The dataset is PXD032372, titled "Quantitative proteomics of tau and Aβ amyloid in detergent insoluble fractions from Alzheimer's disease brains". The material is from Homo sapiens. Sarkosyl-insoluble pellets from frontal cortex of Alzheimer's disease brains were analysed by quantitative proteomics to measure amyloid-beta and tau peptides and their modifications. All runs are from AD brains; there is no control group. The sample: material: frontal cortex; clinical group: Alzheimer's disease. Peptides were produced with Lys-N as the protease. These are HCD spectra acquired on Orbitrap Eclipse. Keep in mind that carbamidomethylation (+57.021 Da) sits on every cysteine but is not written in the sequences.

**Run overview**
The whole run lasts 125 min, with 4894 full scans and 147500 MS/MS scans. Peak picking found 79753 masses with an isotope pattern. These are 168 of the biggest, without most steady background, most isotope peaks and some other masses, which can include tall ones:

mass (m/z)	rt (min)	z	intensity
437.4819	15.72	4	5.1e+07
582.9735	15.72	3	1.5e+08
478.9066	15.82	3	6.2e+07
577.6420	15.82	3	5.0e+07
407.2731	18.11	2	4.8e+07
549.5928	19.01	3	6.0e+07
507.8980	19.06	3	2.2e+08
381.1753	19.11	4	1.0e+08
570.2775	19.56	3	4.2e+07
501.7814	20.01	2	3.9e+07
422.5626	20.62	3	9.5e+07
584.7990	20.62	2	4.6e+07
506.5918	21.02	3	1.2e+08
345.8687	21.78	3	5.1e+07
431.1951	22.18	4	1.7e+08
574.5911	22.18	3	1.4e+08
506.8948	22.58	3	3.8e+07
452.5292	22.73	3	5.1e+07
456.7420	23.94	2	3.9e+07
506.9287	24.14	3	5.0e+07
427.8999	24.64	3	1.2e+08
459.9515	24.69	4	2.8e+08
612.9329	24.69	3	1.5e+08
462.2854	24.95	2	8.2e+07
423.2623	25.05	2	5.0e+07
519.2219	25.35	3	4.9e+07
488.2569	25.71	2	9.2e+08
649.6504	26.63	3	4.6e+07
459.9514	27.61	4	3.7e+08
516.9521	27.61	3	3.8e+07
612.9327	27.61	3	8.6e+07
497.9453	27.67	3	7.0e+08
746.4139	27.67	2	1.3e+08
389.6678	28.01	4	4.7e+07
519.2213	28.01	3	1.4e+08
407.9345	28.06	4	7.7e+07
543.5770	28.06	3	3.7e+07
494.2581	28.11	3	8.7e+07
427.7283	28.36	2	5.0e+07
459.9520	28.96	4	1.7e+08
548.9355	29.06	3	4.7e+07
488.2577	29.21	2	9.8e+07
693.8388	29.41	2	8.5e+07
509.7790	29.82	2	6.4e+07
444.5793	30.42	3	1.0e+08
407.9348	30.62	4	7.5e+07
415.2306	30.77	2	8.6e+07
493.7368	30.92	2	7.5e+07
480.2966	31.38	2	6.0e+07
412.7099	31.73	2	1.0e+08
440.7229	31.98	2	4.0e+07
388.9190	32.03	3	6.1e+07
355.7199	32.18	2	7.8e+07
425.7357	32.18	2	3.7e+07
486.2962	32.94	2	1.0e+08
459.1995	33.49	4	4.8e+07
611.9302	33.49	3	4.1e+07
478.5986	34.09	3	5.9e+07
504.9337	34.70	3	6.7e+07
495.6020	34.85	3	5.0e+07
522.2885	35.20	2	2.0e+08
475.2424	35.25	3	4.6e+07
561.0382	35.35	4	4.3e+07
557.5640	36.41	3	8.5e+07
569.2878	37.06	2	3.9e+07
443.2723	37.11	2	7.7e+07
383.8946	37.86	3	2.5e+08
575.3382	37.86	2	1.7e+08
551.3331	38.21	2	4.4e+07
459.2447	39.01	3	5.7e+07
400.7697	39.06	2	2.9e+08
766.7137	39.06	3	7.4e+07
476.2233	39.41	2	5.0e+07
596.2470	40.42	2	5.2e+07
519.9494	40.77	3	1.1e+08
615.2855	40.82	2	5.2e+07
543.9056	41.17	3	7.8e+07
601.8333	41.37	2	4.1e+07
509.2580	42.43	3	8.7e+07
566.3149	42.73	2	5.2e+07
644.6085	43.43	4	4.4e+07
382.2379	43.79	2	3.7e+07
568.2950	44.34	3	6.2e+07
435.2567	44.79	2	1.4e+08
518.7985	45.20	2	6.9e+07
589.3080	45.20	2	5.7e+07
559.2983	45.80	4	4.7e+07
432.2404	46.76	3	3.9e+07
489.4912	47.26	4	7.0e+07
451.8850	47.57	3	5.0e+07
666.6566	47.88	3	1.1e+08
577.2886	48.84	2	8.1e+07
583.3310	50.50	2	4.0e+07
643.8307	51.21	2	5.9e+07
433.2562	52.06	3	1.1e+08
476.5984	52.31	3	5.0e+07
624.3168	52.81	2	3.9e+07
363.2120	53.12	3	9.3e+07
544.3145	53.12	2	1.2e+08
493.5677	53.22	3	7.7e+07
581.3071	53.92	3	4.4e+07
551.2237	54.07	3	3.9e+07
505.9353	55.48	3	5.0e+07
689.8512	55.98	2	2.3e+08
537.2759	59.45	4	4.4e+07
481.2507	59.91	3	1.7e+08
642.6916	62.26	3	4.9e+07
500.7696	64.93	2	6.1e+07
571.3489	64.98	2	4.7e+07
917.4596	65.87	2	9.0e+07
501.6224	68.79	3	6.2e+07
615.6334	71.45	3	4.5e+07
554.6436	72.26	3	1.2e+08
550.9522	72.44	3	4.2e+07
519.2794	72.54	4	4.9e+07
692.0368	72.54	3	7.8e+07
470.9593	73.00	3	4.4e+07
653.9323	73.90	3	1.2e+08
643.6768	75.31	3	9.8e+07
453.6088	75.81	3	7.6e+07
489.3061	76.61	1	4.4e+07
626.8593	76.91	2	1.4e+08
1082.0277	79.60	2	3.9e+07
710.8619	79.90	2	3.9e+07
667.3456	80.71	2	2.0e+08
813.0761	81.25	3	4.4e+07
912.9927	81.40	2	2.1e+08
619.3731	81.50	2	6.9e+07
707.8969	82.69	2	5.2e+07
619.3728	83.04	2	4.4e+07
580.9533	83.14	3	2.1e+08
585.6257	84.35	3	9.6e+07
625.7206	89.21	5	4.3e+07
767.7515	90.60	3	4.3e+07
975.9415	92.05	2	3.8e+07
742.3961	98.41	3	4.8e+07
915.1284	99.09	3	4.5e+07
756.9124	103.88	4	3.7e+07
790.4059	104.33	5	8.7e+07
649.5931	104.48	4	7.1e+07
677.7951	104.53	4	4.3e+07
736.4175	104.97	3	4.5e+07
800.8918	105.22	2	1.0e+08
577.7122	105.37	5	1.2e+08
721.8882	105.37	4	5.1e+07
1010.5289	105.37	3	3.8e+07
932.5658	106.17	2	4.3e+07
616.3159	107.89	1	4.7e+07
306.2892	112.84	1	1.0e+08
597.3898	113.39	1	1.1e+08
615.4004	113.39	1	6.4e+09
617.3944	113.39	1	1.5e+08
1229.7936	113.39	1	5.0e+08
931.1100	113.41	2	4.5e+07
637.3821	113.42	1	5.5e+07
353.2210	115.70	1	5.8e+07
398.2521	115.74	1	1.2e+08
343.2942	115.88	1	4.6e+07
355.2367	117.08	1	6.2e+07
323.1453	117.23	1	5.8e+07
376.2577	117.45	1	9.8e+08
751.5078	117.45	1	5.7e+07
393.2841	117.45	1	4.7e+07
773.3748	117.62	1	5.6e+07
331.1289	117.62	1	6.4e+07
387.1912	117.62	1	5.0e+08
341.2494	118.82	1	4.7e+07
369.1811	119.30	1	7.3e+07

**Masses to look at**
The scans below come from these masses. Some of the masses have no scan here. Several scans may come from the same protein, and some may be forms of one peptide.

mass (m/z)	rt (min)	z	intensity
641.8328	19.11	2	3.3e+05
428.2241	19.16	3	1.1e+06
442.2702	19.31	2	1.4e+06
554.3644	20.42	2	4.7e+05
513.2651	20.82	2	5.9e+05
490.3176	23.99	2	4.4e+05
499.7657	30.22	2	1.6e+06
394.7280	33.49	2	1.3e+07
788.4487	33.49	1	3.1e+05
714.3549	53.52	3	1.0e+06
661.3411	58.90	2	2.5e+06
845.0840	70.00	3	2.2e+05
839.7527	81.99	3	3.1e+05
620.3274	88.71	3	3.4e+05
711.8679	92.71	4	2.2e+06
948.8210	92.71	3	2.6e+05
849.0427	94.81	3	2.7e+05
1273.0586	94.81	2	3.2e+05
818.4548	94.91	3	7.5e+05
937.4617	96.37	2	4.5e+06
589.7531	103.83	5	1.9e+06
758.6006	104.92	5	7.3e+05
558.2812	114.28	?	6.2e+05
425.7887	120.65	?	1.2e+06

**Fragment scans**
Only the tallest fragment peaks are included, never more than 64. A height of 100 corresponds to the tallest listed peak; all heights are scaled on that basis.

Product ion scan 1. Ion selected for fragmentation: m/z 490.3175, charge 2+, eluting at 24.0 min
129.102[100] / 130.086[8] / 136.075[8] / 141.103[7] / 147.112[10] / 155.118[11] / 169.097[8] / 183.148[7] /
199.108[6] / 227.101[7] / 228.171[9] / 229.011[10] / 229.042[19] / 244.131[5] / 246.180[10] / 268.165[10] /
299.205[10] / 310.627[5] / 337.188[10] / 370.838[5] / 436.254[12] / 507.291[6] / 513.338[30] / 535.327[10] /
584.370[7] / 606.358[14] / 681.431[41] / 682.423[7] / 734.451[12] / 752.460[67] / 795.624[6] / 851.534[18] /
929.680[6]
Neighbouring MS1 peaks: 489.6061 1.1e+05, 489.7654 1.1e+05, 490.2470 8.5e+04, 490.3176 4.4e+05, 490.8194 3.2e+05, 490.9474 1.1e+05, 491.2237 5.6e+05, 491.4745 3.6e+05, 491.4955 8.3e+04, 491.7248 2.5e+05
Top candidate: KVAPAPAVVK 99%
What each peak is: {"129.102": "y1-H2O", "752.460": "y8", "681.431": "y7", "513.338": "y5", "851.534": "y9", "436.254": "int(PAPAV)", "734.451": "b8", "337.188": "int(APAP)", "268.165": "int(VAP)", "147.112": "y1", "246.180": "y2", "299.205": "b3", "228.171": "b2", "130.086": "y1-NH3", "169.097": "int(AP)", "141.103": "int(AP-CO)", "584.370": "y6"}

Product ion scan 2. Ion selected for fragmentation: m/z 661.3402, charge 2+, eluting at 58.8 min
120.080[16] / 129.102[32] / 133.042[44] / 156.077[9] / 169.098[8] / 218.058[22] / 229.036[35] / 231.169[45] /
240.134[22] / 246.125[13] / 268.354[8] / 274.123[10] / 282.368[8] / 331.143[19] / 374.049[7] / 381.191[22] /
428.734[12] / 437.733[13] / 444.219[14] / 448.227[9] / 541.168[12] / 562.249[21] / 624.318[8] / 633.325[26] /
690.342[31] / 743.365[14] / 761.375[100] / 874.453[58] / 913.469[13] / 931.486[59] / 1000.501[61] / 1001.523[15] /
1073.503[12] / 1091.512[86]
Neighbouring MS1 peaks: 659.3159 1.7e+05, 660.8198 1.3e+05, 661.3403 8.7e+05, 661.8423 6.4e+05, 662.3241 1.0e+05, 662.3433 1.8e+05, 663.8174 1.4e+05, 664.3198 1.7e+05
Top candidate: KSTSGGTAALGCLV 90%
What each peak is: {"761.375": "b9", "1091.512": "b12", "931.486": "b11", "874.453": "b10", "231.169": "y2", "133.042": "immonium C(cam)", "690.342": "b8", "381.191": "b9++", "218.058": "int(GC)", "331.143": "int(LGC)", "743.365": "b9-H2O", "246.125": "int(CL-CO)", "913.469": "b11-H2O", "437.733": "b10++", "1073.503": "b12-H2O", "428.734": "b10-H2O++", "274.123": "int(CL)", "448.227": "y4"}

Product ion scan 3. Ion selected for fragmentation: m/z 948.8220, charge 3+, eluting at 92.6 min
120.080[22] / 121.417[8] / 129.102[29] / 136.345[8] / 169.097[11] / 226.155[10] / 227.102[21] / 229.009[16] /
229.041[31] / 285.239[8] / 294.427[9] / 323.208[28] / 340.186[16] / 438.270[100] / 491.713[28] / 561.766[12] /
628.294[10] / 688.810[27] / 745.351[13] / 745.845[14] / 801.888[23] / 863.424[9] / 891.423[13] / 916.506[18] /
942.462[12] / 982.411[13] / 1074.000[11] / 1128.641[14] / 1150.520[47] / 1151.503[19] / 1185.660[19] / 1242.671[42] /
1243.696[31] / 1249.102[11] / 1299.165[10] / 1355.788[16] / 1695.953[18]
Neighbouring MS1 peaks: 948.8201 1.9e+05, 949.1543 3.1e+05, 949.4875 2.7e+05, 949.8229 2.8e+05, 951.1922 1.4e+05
Top candidate: KTHTCPPCPAPELLGGPSVFLFPPKP 90%
What each peak is: {"438.270": "y4", "1150.520": "b10", "1242.671": "y12", "323.208": "y3-H2O", "491.713": "b8++", "688.810": "b12++", "801.888": "b14++", "120.080": "immonium F", "227.102": "int(PE)", "1185.660": "y11", "1355.788": "y13", "340.186": "int(PEL)", "1128.641": "y10", "745.845": "b13++ M+1", "982.411": "b8", "745.351": "b13++", "169.097": "int(PA)", "628.294": "b5", "1299.165": "y24-H2O++", "226.155": "y2-H2O"}

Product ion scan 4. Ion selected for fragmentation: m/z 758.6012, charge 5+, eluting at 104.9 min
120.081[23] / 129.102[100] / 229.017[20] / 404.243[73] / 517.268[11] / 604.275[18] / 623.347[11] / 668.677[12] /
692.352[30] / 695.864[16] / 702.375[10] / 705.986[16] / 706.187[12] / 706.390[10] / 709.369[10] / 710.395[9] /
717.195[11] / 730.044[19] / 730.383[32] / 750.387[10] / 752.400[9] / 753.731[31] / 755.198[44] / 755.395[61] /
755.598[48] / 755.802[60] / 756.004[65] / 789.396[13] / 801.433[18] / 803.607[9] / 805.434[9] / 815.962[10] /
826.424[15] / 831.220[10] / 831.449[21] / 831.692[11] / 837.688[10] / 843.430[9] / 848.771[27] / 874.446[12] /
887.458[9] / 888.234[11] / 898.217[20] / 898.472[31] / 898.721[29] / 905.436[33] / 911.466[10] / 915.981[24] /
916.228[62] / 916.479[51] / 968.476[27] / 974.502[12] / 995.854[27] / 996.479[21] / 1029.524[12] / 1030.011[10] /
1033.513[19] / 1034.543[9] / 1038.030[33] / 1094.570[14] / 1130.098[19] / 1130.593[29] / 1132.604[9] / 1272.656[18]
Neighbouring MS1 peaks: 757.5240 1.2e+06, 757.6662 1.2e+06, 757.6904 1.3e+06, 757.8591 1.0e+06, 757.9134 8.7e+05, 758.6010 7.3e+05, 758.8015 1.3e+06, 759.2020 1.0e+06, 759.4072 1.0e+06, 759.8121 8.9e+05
Top candidate: KAGADEERAETARLTSFIGAIAIGDLVKSTLGPKGMD 90%
What each peak is: {"755.395": "prec-NH3^5 M+1", "755.802": "prec-NH3^5 M+3", "755.598": "prec-NH3^5 M+2", "755.198": "prec-NH3^5", "905.436": "y9", "1038.030": "b20++", "730.383": "b21+++ M+1", "753.731": "b22+++", "692.352": "b20+++", "1130.593": "b22++ M+1", "848.771": "b25+++", "120.081": "b3-H2O++", "1130.098": "b22++", "730.044": "b21+++", "1272.656": "b25++", "604.275": "y6", "801.433": "y16++", "1094.570": "b21++", "668.677": "b19+++", "1029.524": "b20-NH3++", "517.268": "y10++", "623.347": "y12++", "709.369": "y14++", "1132.604": "y11"}

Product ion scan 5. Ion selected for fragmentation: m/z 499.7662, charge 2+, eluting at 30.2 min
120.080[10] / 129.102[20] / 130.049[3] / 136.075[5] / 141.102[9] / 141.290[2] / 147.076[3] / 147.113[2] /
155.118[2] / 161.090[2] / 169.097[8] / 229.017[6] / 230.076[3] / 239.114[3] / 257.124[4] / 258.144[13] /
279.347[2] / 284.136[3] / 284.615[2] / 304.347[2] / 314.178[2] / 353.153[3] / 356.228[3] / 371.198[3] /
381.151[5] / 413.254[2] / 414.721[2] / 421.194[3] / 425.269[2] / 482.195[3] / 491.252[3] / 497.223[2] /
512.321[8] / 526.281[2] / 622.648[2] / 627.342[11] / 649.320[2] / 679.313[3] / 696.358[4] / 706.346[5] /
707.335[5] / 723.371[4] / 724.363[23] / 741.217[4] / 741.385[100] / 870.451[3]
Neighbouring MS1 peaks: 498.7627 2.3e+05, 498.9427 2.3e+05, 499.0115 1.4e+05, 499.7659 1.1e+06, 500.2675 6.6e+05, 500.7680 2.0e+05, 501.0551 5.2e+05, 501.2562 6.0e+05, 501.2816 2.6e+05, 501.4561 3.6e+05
Top candidate: KNIGVDNPAA 99%
What each peak is: {"741.385": "b7", "724.363": "b7-NH3", "258.144": "y3", "627.342": "b6", "141.102": "int(PA-CO)", "512.321": "b5", "169.097": "int(PA)", "723.371": "b7-H2O", "356.228": "b3", "230.076": "int(DN)", "491.252": "prec-NH3++", "371.198": "b7++", "413.254": "b4", "314.178": "b6++", "161.090": "y2"}

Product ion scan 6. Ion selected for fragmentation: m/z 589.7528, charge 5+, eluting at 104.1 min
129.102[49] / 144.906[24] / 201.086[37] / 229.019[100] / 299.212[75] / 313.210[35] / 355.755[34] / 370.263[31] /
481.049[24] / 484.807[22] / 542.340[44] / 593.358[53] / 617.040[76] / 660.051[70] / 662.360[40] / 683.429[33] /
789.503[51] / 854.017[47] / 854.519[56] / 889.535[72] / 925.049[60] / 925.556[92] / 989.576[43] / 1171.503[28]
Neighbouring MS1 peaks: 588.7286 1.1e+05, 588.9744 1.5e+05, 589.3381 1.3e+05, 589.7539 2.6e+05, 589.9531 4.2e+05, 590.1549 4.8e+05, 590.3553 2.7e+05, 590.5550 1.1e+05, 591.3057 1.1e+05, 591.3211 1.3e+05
Top candidate: KRQVLLSAAEAAEVILRVDNIIKAAPR 90%
What each peak is: {"925.556": "b17++ M+1", "617.040": "b17+++", "889.535": "y16++", "660.051": "y18+++", "925.049": "b17++", "854.519": "y15++ M+1", "593.358": "y16+++", "789.503": "y14++", "854.017": "y15++", "542.340": "y5", "989.576": "y18++", "201.086": "int(AE)", "313.210": "b5++"}

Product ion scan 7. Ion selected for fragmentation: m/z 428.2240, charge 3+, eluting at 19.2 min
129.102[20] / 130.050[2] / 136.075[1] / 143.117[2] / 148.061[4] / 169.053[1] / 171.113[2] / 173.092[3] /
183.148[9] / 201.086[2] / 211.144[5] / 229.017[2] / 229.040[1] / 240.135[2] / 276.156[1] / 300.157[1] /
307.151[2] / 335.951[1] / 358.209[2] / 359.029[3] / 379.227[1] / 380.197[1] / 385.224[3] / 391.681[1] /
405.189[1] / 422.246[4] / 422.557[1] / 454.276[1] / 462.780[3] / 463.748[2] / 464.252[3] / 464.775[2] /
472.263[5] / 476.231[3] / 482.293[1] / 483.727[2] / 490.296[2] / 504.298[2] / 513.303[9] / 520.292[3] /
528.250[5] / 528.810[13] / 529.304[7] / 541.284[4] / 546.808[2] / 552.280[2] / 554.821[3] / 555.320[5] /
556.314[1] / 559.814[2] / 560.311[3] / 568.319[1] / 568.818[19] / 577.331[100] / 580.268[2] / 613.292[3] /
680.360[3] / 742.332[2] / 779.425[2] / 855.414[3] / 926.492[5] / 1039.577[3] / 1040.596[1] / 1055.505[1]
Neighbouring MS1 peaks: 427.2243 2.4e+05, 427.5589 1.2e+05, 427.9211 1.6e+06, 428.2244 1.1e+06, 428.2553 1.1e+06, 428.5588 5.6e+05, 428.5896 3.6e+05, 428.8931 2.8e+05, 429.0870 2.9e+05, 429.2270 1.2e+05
Top candidate: KVAEIEHAEKE 90%
What each peak is: {"528.250": "y9++", "211.144": "b2-NH3", "148.061": "y1", "613.292": "y5", "855.414": "y7", "476.231": "y4", "307.151": "y5++", "742.332": "y6", "130.050": "y1-H2O", "483.727": "y8-H2O++", "568.319": "b10++", "422.557": "prec-NH3+++", "276.156": "y2", "1055.505": "y9"}

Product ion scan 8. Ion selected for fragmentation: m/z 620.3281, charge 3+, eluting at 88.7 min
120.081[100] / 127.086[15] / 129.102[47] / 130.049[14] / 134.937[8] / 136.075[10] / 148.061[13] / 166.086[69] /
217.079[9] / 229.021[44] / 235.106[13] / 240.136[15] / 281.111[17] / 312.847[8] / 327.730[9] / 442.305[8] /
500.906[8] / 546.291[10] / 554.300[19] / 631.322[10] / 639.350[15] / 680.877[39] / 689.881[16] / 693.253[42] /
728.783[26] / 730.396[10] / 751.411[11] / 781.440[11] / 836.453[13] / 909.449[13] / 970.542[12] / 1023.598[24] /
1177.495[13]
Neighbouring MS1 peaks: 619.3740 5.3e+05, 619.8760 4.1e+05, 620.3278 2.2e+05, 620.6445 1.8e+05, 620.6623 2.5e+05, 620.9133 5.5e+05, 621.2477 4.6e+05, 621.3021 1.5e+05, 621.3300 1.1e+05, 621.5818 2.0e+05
Top candidate: KEVICQVLHLGTVTDF 90%
What each peak is: {"120.081": "immonium F", "166.086": "y1", "680.877": "b12-H2O++", "554.300": "b9++", "281.111": "y2", "689.881": "b12++", "639.350": "b11++", "240.136": "b2-H2O", "970.542": "b8", "730.396": "b13-H2O++", "217.079": "int(TD)"}

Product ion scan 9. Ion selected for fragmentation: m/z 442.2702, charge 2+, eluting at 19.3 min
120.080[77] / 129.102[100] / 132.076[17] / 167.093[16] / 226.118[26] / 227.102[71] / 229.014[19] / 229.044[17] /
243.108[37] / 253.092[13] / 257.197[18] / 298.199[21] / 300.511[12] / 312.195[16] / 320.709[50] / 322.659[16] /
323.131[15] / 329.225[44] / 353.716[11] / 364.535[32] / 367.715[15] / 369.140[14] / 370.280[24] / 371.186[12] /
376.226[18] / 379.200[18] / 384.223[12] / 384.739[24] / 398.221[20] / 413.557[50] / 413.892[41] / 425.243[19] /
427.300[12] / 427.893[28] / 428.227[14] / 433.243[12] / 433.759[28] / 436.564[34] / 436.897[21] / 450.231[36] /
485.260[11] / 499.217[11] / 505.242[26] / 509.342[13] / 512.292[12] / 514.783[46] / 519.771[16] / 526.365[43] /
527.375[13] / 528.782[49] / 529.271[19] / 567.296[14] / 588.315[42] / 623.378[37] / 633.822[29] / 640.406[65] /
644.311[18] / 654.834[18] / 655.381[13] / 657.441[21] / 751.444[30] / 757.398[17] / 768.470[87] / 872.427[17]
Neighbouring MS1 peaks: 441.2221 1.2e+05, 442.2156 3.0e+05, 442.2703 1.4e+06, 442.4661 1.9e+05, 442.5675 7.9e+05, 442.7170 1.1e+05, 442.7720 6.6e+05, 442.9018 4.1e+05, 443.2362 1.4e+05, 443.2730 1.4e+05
Top candidate: KKIGVNQP 99%
What each peak is: {"768.470": "b7", "227.102": "y2-NH3", "640.406": "b6", "320.709": "b6++", "526.365": "b5", "623.378": "b6-NH3", "751.444": "b7-NH3", "433.759": "prec-NH3++", "226.118": "y2-H2O", "384.739": "b7++", "370.280": "b3", "257.197": "b2", "376.226": "b7-NH3++", "312.195": "b6-NH3++", "509.342": "b5-NH3", "384.223": "int(IGVN)", "427.300": "b4"}

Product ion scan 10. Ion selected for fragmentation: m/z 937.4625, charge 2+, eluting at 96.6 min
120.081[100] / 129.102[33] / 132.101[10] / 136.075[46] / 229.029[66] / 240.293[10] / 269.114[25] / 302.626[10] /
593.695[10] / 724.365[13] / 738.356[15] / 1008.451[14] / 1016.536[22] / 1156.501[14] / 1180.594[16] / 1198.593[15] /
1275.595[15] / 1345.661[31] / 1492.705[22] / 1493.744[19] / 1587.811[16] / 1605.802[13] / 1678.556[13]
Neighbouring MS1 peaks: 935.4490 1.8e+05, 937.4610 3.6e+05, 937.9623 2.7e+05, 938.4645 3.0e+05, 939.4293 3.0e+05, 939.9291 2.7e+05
Top candidate: KTTPPVLDSDGSFFLYS 90%
What each peak is: {"120.081": "immonium F", "136.075": "immonium Y", "1345.661": "b13", "269.114": "y2", "1492.705": "b14", "1587.811": "b15-H2O", "1180.594": "b12-H2O", "1198.593": "b12", "738.356": "b14-NH3++", "1605.802": "b15"}

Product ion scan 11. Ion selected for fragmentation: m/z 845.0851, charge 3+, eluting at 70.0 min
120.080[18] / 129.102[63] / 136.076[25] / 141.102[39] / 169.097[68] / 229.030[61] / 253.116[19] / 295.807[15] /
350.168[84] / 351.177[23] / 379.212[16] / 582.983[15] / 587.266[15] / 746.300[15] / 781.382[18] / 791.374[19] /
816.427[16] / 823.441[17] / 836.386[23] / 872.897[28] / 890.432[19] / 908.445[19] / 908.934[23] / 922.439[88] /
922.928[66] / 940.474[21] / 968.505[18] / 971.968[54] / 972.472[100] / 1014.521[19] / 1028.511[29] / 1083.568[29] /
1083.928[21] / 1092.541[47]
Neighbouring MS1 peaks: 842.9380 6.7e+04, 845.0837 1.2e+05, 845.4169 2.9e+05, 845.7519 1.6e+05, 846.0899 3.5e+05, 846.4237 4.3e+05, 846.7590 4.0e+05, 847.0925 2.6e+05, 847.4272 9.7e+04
Top candidate: KAVSPENM[Oxidation]VTFSENHGVVIQPAY 90%
What each peak is: {"972.472": "b9", "922.439": "b17++", "350.168": "y3", "169.097": "int(PA)", "971.968": "b18++", "1092.541": "b20++", "141.102": "b3-H2O++", "1028.511": "b19++", "872.897": "b16++", "136.076": "immonium Y", "253.116": "y2", "120.080": "immonium F", "781.382": "y14++"}

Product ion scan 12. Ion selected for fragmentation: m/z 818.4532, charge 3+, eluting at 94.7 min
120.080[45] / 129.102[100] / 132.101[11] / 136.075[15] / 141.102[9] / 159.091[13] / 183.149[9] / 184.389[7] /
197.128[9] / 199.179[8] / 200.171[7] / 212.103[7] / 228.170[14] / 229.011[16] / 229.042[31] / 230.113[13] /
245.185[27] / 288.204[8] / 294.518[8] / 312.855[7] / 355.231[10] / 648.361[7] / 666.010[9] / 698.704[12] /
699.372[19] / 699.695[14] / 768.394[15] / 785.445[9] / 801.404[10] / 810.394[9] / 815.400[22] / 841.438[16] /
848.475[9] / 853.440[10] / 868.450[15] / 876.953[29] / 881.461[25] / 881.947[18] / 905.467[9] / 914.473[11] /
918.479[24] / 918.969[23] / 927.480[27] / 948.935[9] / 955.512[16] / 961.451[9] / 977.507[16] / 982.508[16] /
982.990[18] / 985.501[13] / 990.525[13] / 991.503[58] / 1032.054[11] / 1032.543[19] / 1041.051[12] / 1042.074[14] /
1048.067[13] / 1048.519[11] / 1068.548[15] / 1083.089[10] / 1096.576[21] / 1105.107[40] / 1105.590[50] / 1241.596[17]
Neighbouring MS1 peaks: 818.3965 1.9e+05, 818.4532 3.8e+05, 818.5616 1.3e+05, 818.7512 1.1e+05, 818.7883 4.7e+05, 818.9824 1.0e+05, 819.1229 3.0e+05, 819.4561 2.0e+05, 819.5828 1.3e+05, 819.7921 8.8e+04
Top candidate: KVPPAINQFTQALDRQTATQLL 90%
What each peak is: {"120.080": "immonium F", "1105.107": "b20++", "245.185": "y2", "1096.576": "b20-NH3++", "1032.543": "b19-NH3++", "228.170": "b2", "990.525": "b18++", "1041.051": "b19++", "1032.054": "b19-H2O++", "132.101": "y1", "355.231": "y3-H2O", "648.361": "b12++"}

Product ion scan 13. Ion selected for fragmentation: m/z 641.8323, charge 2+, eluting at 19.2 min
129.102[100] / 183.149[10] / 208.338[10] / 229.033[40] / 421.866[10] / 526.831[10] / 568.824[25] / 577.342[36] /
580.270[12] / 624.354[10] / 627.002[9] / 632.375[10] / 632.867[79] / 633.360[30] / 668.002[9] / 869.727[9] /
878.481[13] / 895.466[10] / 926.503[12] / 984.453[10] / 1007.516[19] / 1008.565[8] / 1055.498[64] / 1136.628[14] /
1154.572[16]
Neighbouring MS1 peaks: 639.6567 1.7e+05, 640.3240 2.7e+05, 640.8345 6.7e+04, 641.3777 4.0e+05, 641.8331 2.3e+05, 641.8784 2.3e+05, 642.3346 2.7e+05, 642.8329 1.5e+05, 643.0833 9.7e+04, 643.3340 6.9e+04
Top candidate: KVAEIEHAEKE 99%
What each peak is: {"1055.498": "y9", "1007.516": "b9", "1154.572": "y10", "878.481": "b8", "984.453": "y8"}

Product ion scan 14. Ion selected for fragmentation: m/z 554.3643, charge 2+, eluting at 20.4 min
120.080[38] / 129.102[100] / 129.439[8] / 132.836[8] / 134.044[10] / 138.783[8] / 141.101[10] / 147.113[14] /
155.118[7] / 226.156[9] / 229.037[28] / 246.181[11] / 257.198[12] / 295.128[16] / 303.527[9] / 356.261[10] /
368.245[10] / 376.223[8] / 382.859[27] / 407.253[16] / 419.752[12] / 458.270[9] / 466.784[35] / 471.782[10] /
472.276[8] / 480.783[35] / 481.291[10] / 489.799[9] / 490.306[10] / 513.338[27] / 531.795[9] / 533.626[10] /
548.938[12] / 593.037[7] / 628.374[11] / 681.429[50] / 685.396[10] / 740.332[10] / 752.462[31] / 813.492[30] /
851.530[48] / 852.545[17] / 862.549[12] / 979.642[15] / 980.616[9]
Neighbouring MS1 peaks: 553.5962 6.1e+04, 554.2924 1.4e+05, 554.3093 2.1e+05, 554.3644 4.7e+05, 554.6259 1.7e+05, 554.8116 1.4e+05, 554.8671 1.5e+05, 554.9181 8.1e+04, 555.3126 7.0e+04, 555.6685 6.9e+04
Compared with scan 1, this peptide measures about 128.09 Da heavier. Recurring here: scan 1's y1, y2, y5, y7, y8 and y9. Moved by the same mass: scan 1's b2 to 356.261 (b3 here), b8 to 862.549 (b9 here).
Top candidate: KKVAPAPAVVK 99%
What each peak is: {"129.102": "y1-H2O", "681.429": "y7", "851.530": "y9", "752.462": "y8", "513.338": "y5", "979.642": "y10", "147.113": "y1", "257.198": "b2", "862.549": "b9", "246.181": "y2", "356.261": "b3"}

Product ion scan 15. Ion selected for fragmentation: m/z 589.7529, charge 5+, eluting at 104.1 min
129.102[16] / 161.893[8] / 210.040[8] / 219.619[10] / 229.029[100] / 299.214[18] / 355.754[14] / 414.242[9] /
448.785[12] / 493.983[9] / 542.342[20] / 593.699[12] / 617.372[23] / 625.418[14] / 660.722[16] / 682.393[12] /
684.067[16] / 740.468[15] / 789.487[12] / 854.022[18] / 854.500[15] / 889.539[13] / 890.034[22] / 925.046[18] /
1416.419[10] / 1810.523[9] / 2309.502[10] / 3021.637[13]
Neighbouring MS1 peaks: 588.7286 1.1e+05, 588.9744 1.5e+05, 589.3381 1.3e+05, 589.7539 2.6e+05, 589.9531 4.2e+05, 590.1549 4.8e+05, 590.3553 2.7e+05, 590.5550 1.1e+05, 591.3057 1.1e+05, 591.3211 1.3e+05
The same precursor as scan 6 and at about the same time. Shared peaks include scan 6's b17++, y5, y14++, y15++ and y16++.
Top candidate: KRQVLLSAAEAAEVILRVDNIIKAAPR 90%
What each peak is: {"890.034": "y16++ M+1", "542.342": "y5", "854.022": "y15++", "925.046": "b17++", "625.418": "b5", "889.539": "y16++", "789.487": "y14++", "448.785": "b8++", "414.242": "y4"}

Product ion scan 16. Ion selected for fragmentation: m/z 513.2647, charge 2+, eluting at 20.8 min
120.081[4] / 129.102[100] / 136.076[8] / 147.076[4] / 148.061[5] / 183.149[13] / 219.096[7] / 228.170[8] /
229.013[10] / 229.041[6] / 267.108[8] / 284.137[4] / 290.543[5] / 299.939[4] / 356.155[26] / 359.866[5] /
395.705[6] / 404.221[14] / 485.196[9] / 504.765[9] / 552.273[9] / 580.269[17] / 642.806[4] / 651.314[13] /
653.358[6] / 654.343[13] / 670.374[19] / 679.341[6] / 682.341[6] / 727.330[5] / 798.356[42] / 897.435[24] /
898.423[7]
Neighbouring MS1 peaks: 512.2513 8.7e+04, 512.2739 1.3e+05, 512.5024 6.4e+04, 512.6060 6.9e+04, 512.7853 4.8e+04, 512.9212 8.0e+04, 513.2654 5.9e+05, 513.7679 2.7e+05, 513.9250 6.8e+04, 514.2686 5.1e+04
Compared with scan 13, this peptide measures about 257.14 Da lighter. Moved by the same mass: that scan's y8 to 727.330 (y6 here), y9 to 798.356 (y7 here), y10 to 897.435 (y8 here).
Top candidate: KVAEIEHAE 99%
What each peak is: {"798.356": "y7", "356.155": "y3", "897.435": "y8", "670.374": "b6", "580.269": "y5-H2O", "404.221": "b7++", "485.196": "y4", "267.108": "int(EH)", "228.170": "b2", "219.096": "y2", "395.705": "b7-NH3++", "653.358": "b6-NH3", "148.061": "y1", "727.330": "y6"}

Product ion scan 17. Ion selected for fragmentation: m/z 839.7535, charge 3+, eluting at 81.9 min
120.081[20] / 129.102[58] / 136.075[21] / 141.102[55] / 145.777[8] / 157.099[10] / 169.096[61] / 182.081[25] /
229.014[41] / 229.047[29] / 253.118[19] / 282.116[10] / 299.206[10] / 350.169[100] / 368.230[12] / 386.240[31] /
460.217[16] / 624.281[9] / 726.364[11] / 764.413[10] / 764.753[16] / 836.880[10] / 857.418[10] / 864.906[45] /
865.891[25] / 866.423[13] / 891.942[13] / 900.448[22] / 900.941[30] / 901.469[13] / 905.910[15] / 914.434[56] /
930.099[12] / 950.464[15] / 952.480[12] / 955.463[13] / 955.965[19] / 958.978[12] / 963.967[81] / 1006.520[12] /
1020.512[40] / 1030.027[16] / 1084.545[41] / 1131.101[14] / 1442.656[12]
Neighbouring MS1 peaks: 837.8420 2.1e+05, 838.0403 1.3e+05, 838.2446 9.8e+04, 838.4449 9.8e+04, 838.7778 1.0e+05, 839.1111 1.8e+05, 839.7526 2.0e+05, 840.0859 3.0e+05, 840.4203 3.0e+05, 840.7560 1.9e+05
Against scan 11, the neutral mass is about 15.99 Da lighter. The peaks in common include that scan's y2 and y3. Shifted by that mass, divided by the ion's charge: that scan's b16++ to 864.906, b17++ to 914.434, b18++ to 963.967, b19++ to 1020.512, b20++ to 1084.545.
Top candidate: KAVSPENMVTFSENHGVVIQPAY 99%
What each peak is: {"350.169": "y3", "963.967": "b18++", "169.096": "int(PA)", "129.102": "int(GV-CO)", "914.434": "b17++", "141.102": "b3-H2O++", "864.906": "b16++", "1084.545": "b20++", "1020.512": "b19++", "386.240": "b4", "182.081": "y1", "136.075": "immonium Y", "120.081": "immonium F", "955.965": "b18-NH3++ M+1", "253.118": "y2", "460.217": "y4-H2O", "905.910": "b17-NH3++", "955.463": "b18-NH3++", "368.230": "b4-H2O", "726.364": "b7", "857.418": "b8", "299.206": "b3", "157.099": "int(GV)"}

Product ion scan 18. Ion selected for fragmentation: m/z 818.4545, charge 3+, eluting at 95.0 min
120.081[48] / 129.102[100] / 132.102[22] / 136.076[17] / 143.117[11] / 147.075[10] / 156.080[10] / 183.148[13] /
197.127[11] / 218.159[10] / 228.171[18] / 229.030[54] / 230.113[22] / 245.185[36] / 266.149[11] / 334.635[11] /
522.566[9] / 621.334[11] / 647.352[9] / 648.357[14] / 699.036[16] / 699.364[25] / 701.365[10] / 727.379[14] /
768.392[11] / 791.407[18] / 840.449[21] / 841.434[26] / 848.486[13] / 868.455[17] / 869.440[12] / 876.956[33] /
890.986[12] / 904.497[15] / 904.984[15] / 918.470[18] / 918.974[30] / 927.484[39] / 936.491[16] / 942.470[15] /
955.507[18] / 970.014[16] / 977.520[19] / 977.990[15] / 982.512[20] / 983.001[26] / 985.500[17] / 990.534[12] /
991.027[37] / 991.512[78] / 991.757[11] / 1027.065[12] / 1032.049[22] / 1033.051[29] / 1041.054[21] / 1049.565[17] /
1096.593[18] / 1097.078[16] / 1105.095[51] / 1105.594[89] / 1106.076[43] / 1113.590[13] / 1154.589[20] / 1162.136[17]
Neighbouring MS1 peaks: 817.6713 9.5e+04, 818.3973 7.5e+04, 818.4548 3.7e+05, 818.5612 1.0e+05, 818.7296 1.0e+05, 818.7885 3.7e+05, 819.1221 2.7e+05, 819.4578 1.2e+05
Same precursor as scan 12 and at about the same time. Shared peaks include scan 12's b2, b12++, b18++, b19++, b20++, y1 and y2.
Top candidate: KVPPAINQFTQALDRQTATQLL 90%
What each peak is: {"1105.594": "b20++ M+1", "1105.095": "b20++", "120.081": "immonium F", "245.185": "y2", "132.102": "y1", "1032.049": "b19-H2O++", "840.449": "b15++", "1041.054": "b19++", "228.171": "b2", "1096.593": "b20-NH3++", "904.497": "b16++", "648.357": "b12++", "848.486": "b8", "1113.590": "y20++", "990.534": "b18++", "266.149": "int(PPA)", "621.334": "int(PPAINQ)"}

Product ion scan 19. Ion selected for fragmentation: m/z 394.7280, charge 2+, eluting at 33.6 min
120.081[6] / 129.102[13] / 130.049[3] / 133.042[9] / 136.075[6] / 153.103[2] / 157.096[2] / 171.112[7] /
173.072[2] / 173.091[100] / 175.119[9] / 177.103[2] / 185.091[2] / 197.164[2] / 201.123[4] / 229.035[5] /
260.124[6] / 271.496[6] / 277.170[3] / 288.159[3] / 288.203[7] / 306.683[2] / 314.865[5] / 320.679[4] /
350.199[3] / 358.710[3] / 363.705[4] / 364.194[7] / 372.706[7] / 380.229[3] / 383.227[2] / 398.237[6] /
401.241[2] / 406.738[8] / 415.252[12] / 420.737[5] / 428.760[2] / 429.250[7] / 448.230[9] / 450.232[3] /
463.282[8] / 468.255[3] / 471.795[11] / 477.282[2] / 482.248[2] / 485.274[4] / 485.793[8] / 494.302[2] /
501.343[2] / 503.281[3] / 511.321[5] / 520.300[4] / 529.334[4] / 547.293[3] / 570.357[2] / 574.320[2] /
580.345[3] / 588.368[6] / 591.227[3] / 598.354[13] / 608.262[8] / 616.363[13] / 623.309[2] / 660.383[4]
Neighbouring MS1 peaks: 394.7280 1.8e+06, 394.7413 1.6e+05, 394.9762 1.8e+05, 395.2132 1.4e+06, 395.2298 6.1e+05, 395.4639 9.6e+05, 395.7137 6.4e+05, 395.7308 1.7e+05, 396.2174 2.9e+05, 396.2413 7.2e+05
Top candidate: KSLSLSPG 90%
What each peak is: {"173.091": "y2", "598.354": "b6-H2O", "616.363": "b6", "398.237": "b4-H2O", "260.124": "y3", "588.368": "a6", "511.321": "b5-H2O", "529.334": "b5", "401.241": "int(SLSL)", "501.343": "a5"}

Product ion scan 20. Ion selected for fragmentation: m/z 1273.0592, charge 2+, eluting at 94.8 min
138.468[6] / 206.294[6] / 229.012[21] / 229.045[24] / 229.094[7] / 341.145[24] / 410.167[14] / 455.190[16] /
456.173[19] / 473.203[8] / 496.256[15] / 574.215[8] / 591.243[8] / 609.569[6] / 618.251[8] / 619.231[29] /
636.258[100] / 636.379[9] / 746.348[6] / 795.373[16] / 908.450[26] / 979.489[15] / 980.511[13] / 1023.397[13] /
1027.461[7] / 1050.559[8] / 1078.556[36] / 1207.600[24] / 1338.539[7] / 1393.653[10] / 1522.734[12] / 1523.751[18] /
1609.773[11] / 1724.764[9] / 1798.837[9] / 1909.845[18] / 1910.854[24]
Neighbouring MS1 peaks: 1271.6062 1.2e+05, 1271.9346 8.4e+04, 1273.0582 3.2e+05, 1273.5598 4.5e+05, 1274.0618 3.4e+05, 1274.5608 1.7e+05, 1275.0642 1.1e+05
Top candidate: KGFYPSDIAVEWESN[Deamidated]GQPENNY 95%
What each peak is: {"636.258": "y5", "1078.556": "b10", "619.231": "y5-NH3", "908.450": "b8", "1910.854": "b17 M+1", "341.145": "int(PEN)", "1207.600": "b11", "1909.845": "b17", "795.373": "b7", "455.190": "int(PENN)", "496.256": "b4", "979.489": "b9", "410.167": "y3", "1023.397": "y9", "1522.734": "b13", "1609.773": "b14", "1393.653": "b12", "1724.764": "b15", "1050.559": "a10", "618.251": "y5-H2O", "229.094": "int(NN)", "1338.539": "y11"}

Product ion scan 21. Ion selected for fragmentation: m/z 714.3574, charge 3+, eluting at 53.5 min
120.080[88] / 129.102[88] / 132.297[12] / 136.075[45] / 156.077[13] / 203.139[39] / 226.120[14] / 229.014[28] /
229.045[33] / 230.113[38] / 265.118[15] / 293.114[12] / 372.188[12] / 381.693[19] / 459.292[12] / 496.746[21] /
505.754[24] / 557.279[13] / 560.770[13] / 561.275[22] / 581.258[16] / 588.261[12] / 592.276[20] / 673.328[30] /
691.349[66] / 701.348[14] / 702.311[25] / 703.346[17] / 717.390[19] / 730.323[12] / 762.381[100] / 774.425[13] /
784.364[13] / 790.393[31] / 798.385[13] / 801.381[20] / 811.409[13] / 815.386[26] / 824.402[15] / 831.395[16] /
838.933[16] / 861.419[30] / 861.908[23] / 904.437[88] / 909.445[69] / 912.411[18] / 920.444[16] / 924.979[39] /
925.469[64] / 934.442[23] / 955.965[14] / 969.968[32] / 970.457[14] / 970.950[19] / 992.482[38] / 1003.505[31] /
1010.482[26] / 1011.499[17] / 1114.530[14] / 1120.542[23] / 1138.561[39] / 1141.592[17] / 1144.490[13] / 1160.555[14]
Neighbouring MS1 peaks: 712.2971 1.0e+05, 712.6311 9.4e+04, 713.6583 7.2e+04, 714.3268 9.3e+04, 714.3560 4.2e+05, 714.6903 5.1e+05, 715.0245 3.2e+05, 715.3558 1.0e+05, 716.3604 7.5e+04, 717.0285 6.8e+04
Top candidate: KTCTTVAFTQVNSEDKGALA 99%
What each peak is: {"762.381": "b7", "904.437": "y9", "120.080": "immonium F", "909.445": "b8", "691.349": "b6", "203.139": "y2", "1138.561": "b10", "992.482": "b9-H2O", "230.113": "int(TQ)", "969.968": "b18++", "1003.505": "y10", "790.393": "y8", "673.328": "b6-H2O", "1010.482": "b9", "505.754": "b9++", "934.442": "b17++", "1120.542": "b10-H2O", "561.275": "b10-NH3++", "496.746": "b9-H2O++", "592.276": "b5", "381.693": "b7++", "1114.530": "y11-NH3", "784.364": "b14++", "560.770": "b10-H2O++", "557.279": "y11-H2O++", "459.292": "y5", "372.188": "int(DKGA)"}

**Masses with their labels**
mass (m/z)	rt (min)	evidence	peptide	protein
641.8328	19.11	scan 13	KVAEIEHAEKE	CCT2
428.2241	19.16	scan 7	KVAEIEHAEKE	CCT2
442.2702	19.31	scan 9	KKIGVNQP	CCT2
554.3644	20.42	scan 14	KKVAPAPAVVK	RPL7A
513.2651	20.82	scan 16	KVAEIEHAE	CCT2
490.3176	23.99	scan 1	KVAPAPAVVK	RPL7A
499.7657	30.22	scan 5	KNIGVDNPAA	CCT2
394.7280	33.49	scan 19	KSLSLSPG	Immunoglobulin gamma-1 heavy chain (P0DOX5)
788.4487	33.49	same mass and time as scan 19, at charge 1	KSLSLSPG	Immunoglobulin gamma-1 heavy chain (P0DOX5)
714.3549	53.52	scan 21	KTCTTVAFTQVNSEDKGALA	RPL7A
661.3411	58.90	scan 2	KSTSGGTAALGCLV	Immunoglobulin gamma-1 heavy chain (P0DOX5) (or a close relative)
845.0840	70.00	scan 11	KAVSPENM[Oxidation]VTFSENHGVVIQPAY	CD200
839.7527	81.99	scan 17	KAVSPENMVTFSENHGVVIQPAY	CD200
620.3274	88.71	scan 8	KEVICQVLHLGTVTDF	CD200
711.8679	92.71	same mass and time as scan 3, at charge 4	KTHTCPPCPAPELLGGPSVFLFPPKP	Immunoglobulin gamma-1 heavy chain (P0DOX5) (or a close relative)
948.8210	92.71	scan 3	KTHTCPPCPAPELLGGPSVFLFPPKP	Immunoglobulin gamma-1 heavy chain (P0DOX5) (or a close relative)
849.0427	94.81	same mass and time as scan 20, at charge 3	KGFYPSDIAVEWESN[Deamidated]GQPENNY	Immunoglobulin gamma-1 heavy chain (P0DOX5) (or a close relative)
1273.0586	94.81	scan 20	KGFYPSDIAVEWESN[Deamidated]GQPENNY	Immunoglobulin gamma-1 heavy chain (P0DOX5) (or a close relative)
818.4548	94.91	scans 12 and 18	KVPPAINQFTQALDRQTATQLL	RPL7A
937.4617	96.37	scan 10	KTTPPVLDSDGSFFLYS	Immunoglobulin gamma-1 heavy chain (P0DOX5) (or a close relative)
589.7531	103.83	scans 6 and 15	KRQVLLSAAEAAEVILRVDNIIKAAPR	CCT2
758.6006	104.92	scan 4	KAGADEERAETARLTSFIGAIAIGDLVKSTLGPKGMD	CCT2
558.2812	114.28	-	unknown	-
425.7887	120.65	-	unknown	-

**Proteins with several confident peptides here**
- Scans 1, 12, 14, 18 and 21: 4 peptides of Large ribosomal subunit protein eL8 (RPL7A, P62424). These scans cover residues 10-20, 75-96 and 197-216 of its 266 residues.
- Scans 2, 3, 10, 19 and 20: 5 peptides of Immunoglobulin gamma-1 heavy chain (P0DOX5). These scans cover residues 135-148, 224-249, 372-410 and 441-448 of its 449 residues. 4 of the peptides could also come from a close relative.
- Scans 4, 5, 6, 7, 9, 13, 15 and 16: 6 peptides of T-complex protein 1 subunit beta (CCT2, P78371). These scans cover residues 13-49, 72-81, 222-229, 263-273 and 500-526 of its 535 residues.
- Scans 8, 11 and 17: 2 peptides of OX-2 membrane glycoprotein (CD200, P41217). These scans cover residues 68-90 and 210-225 of its 278 residues.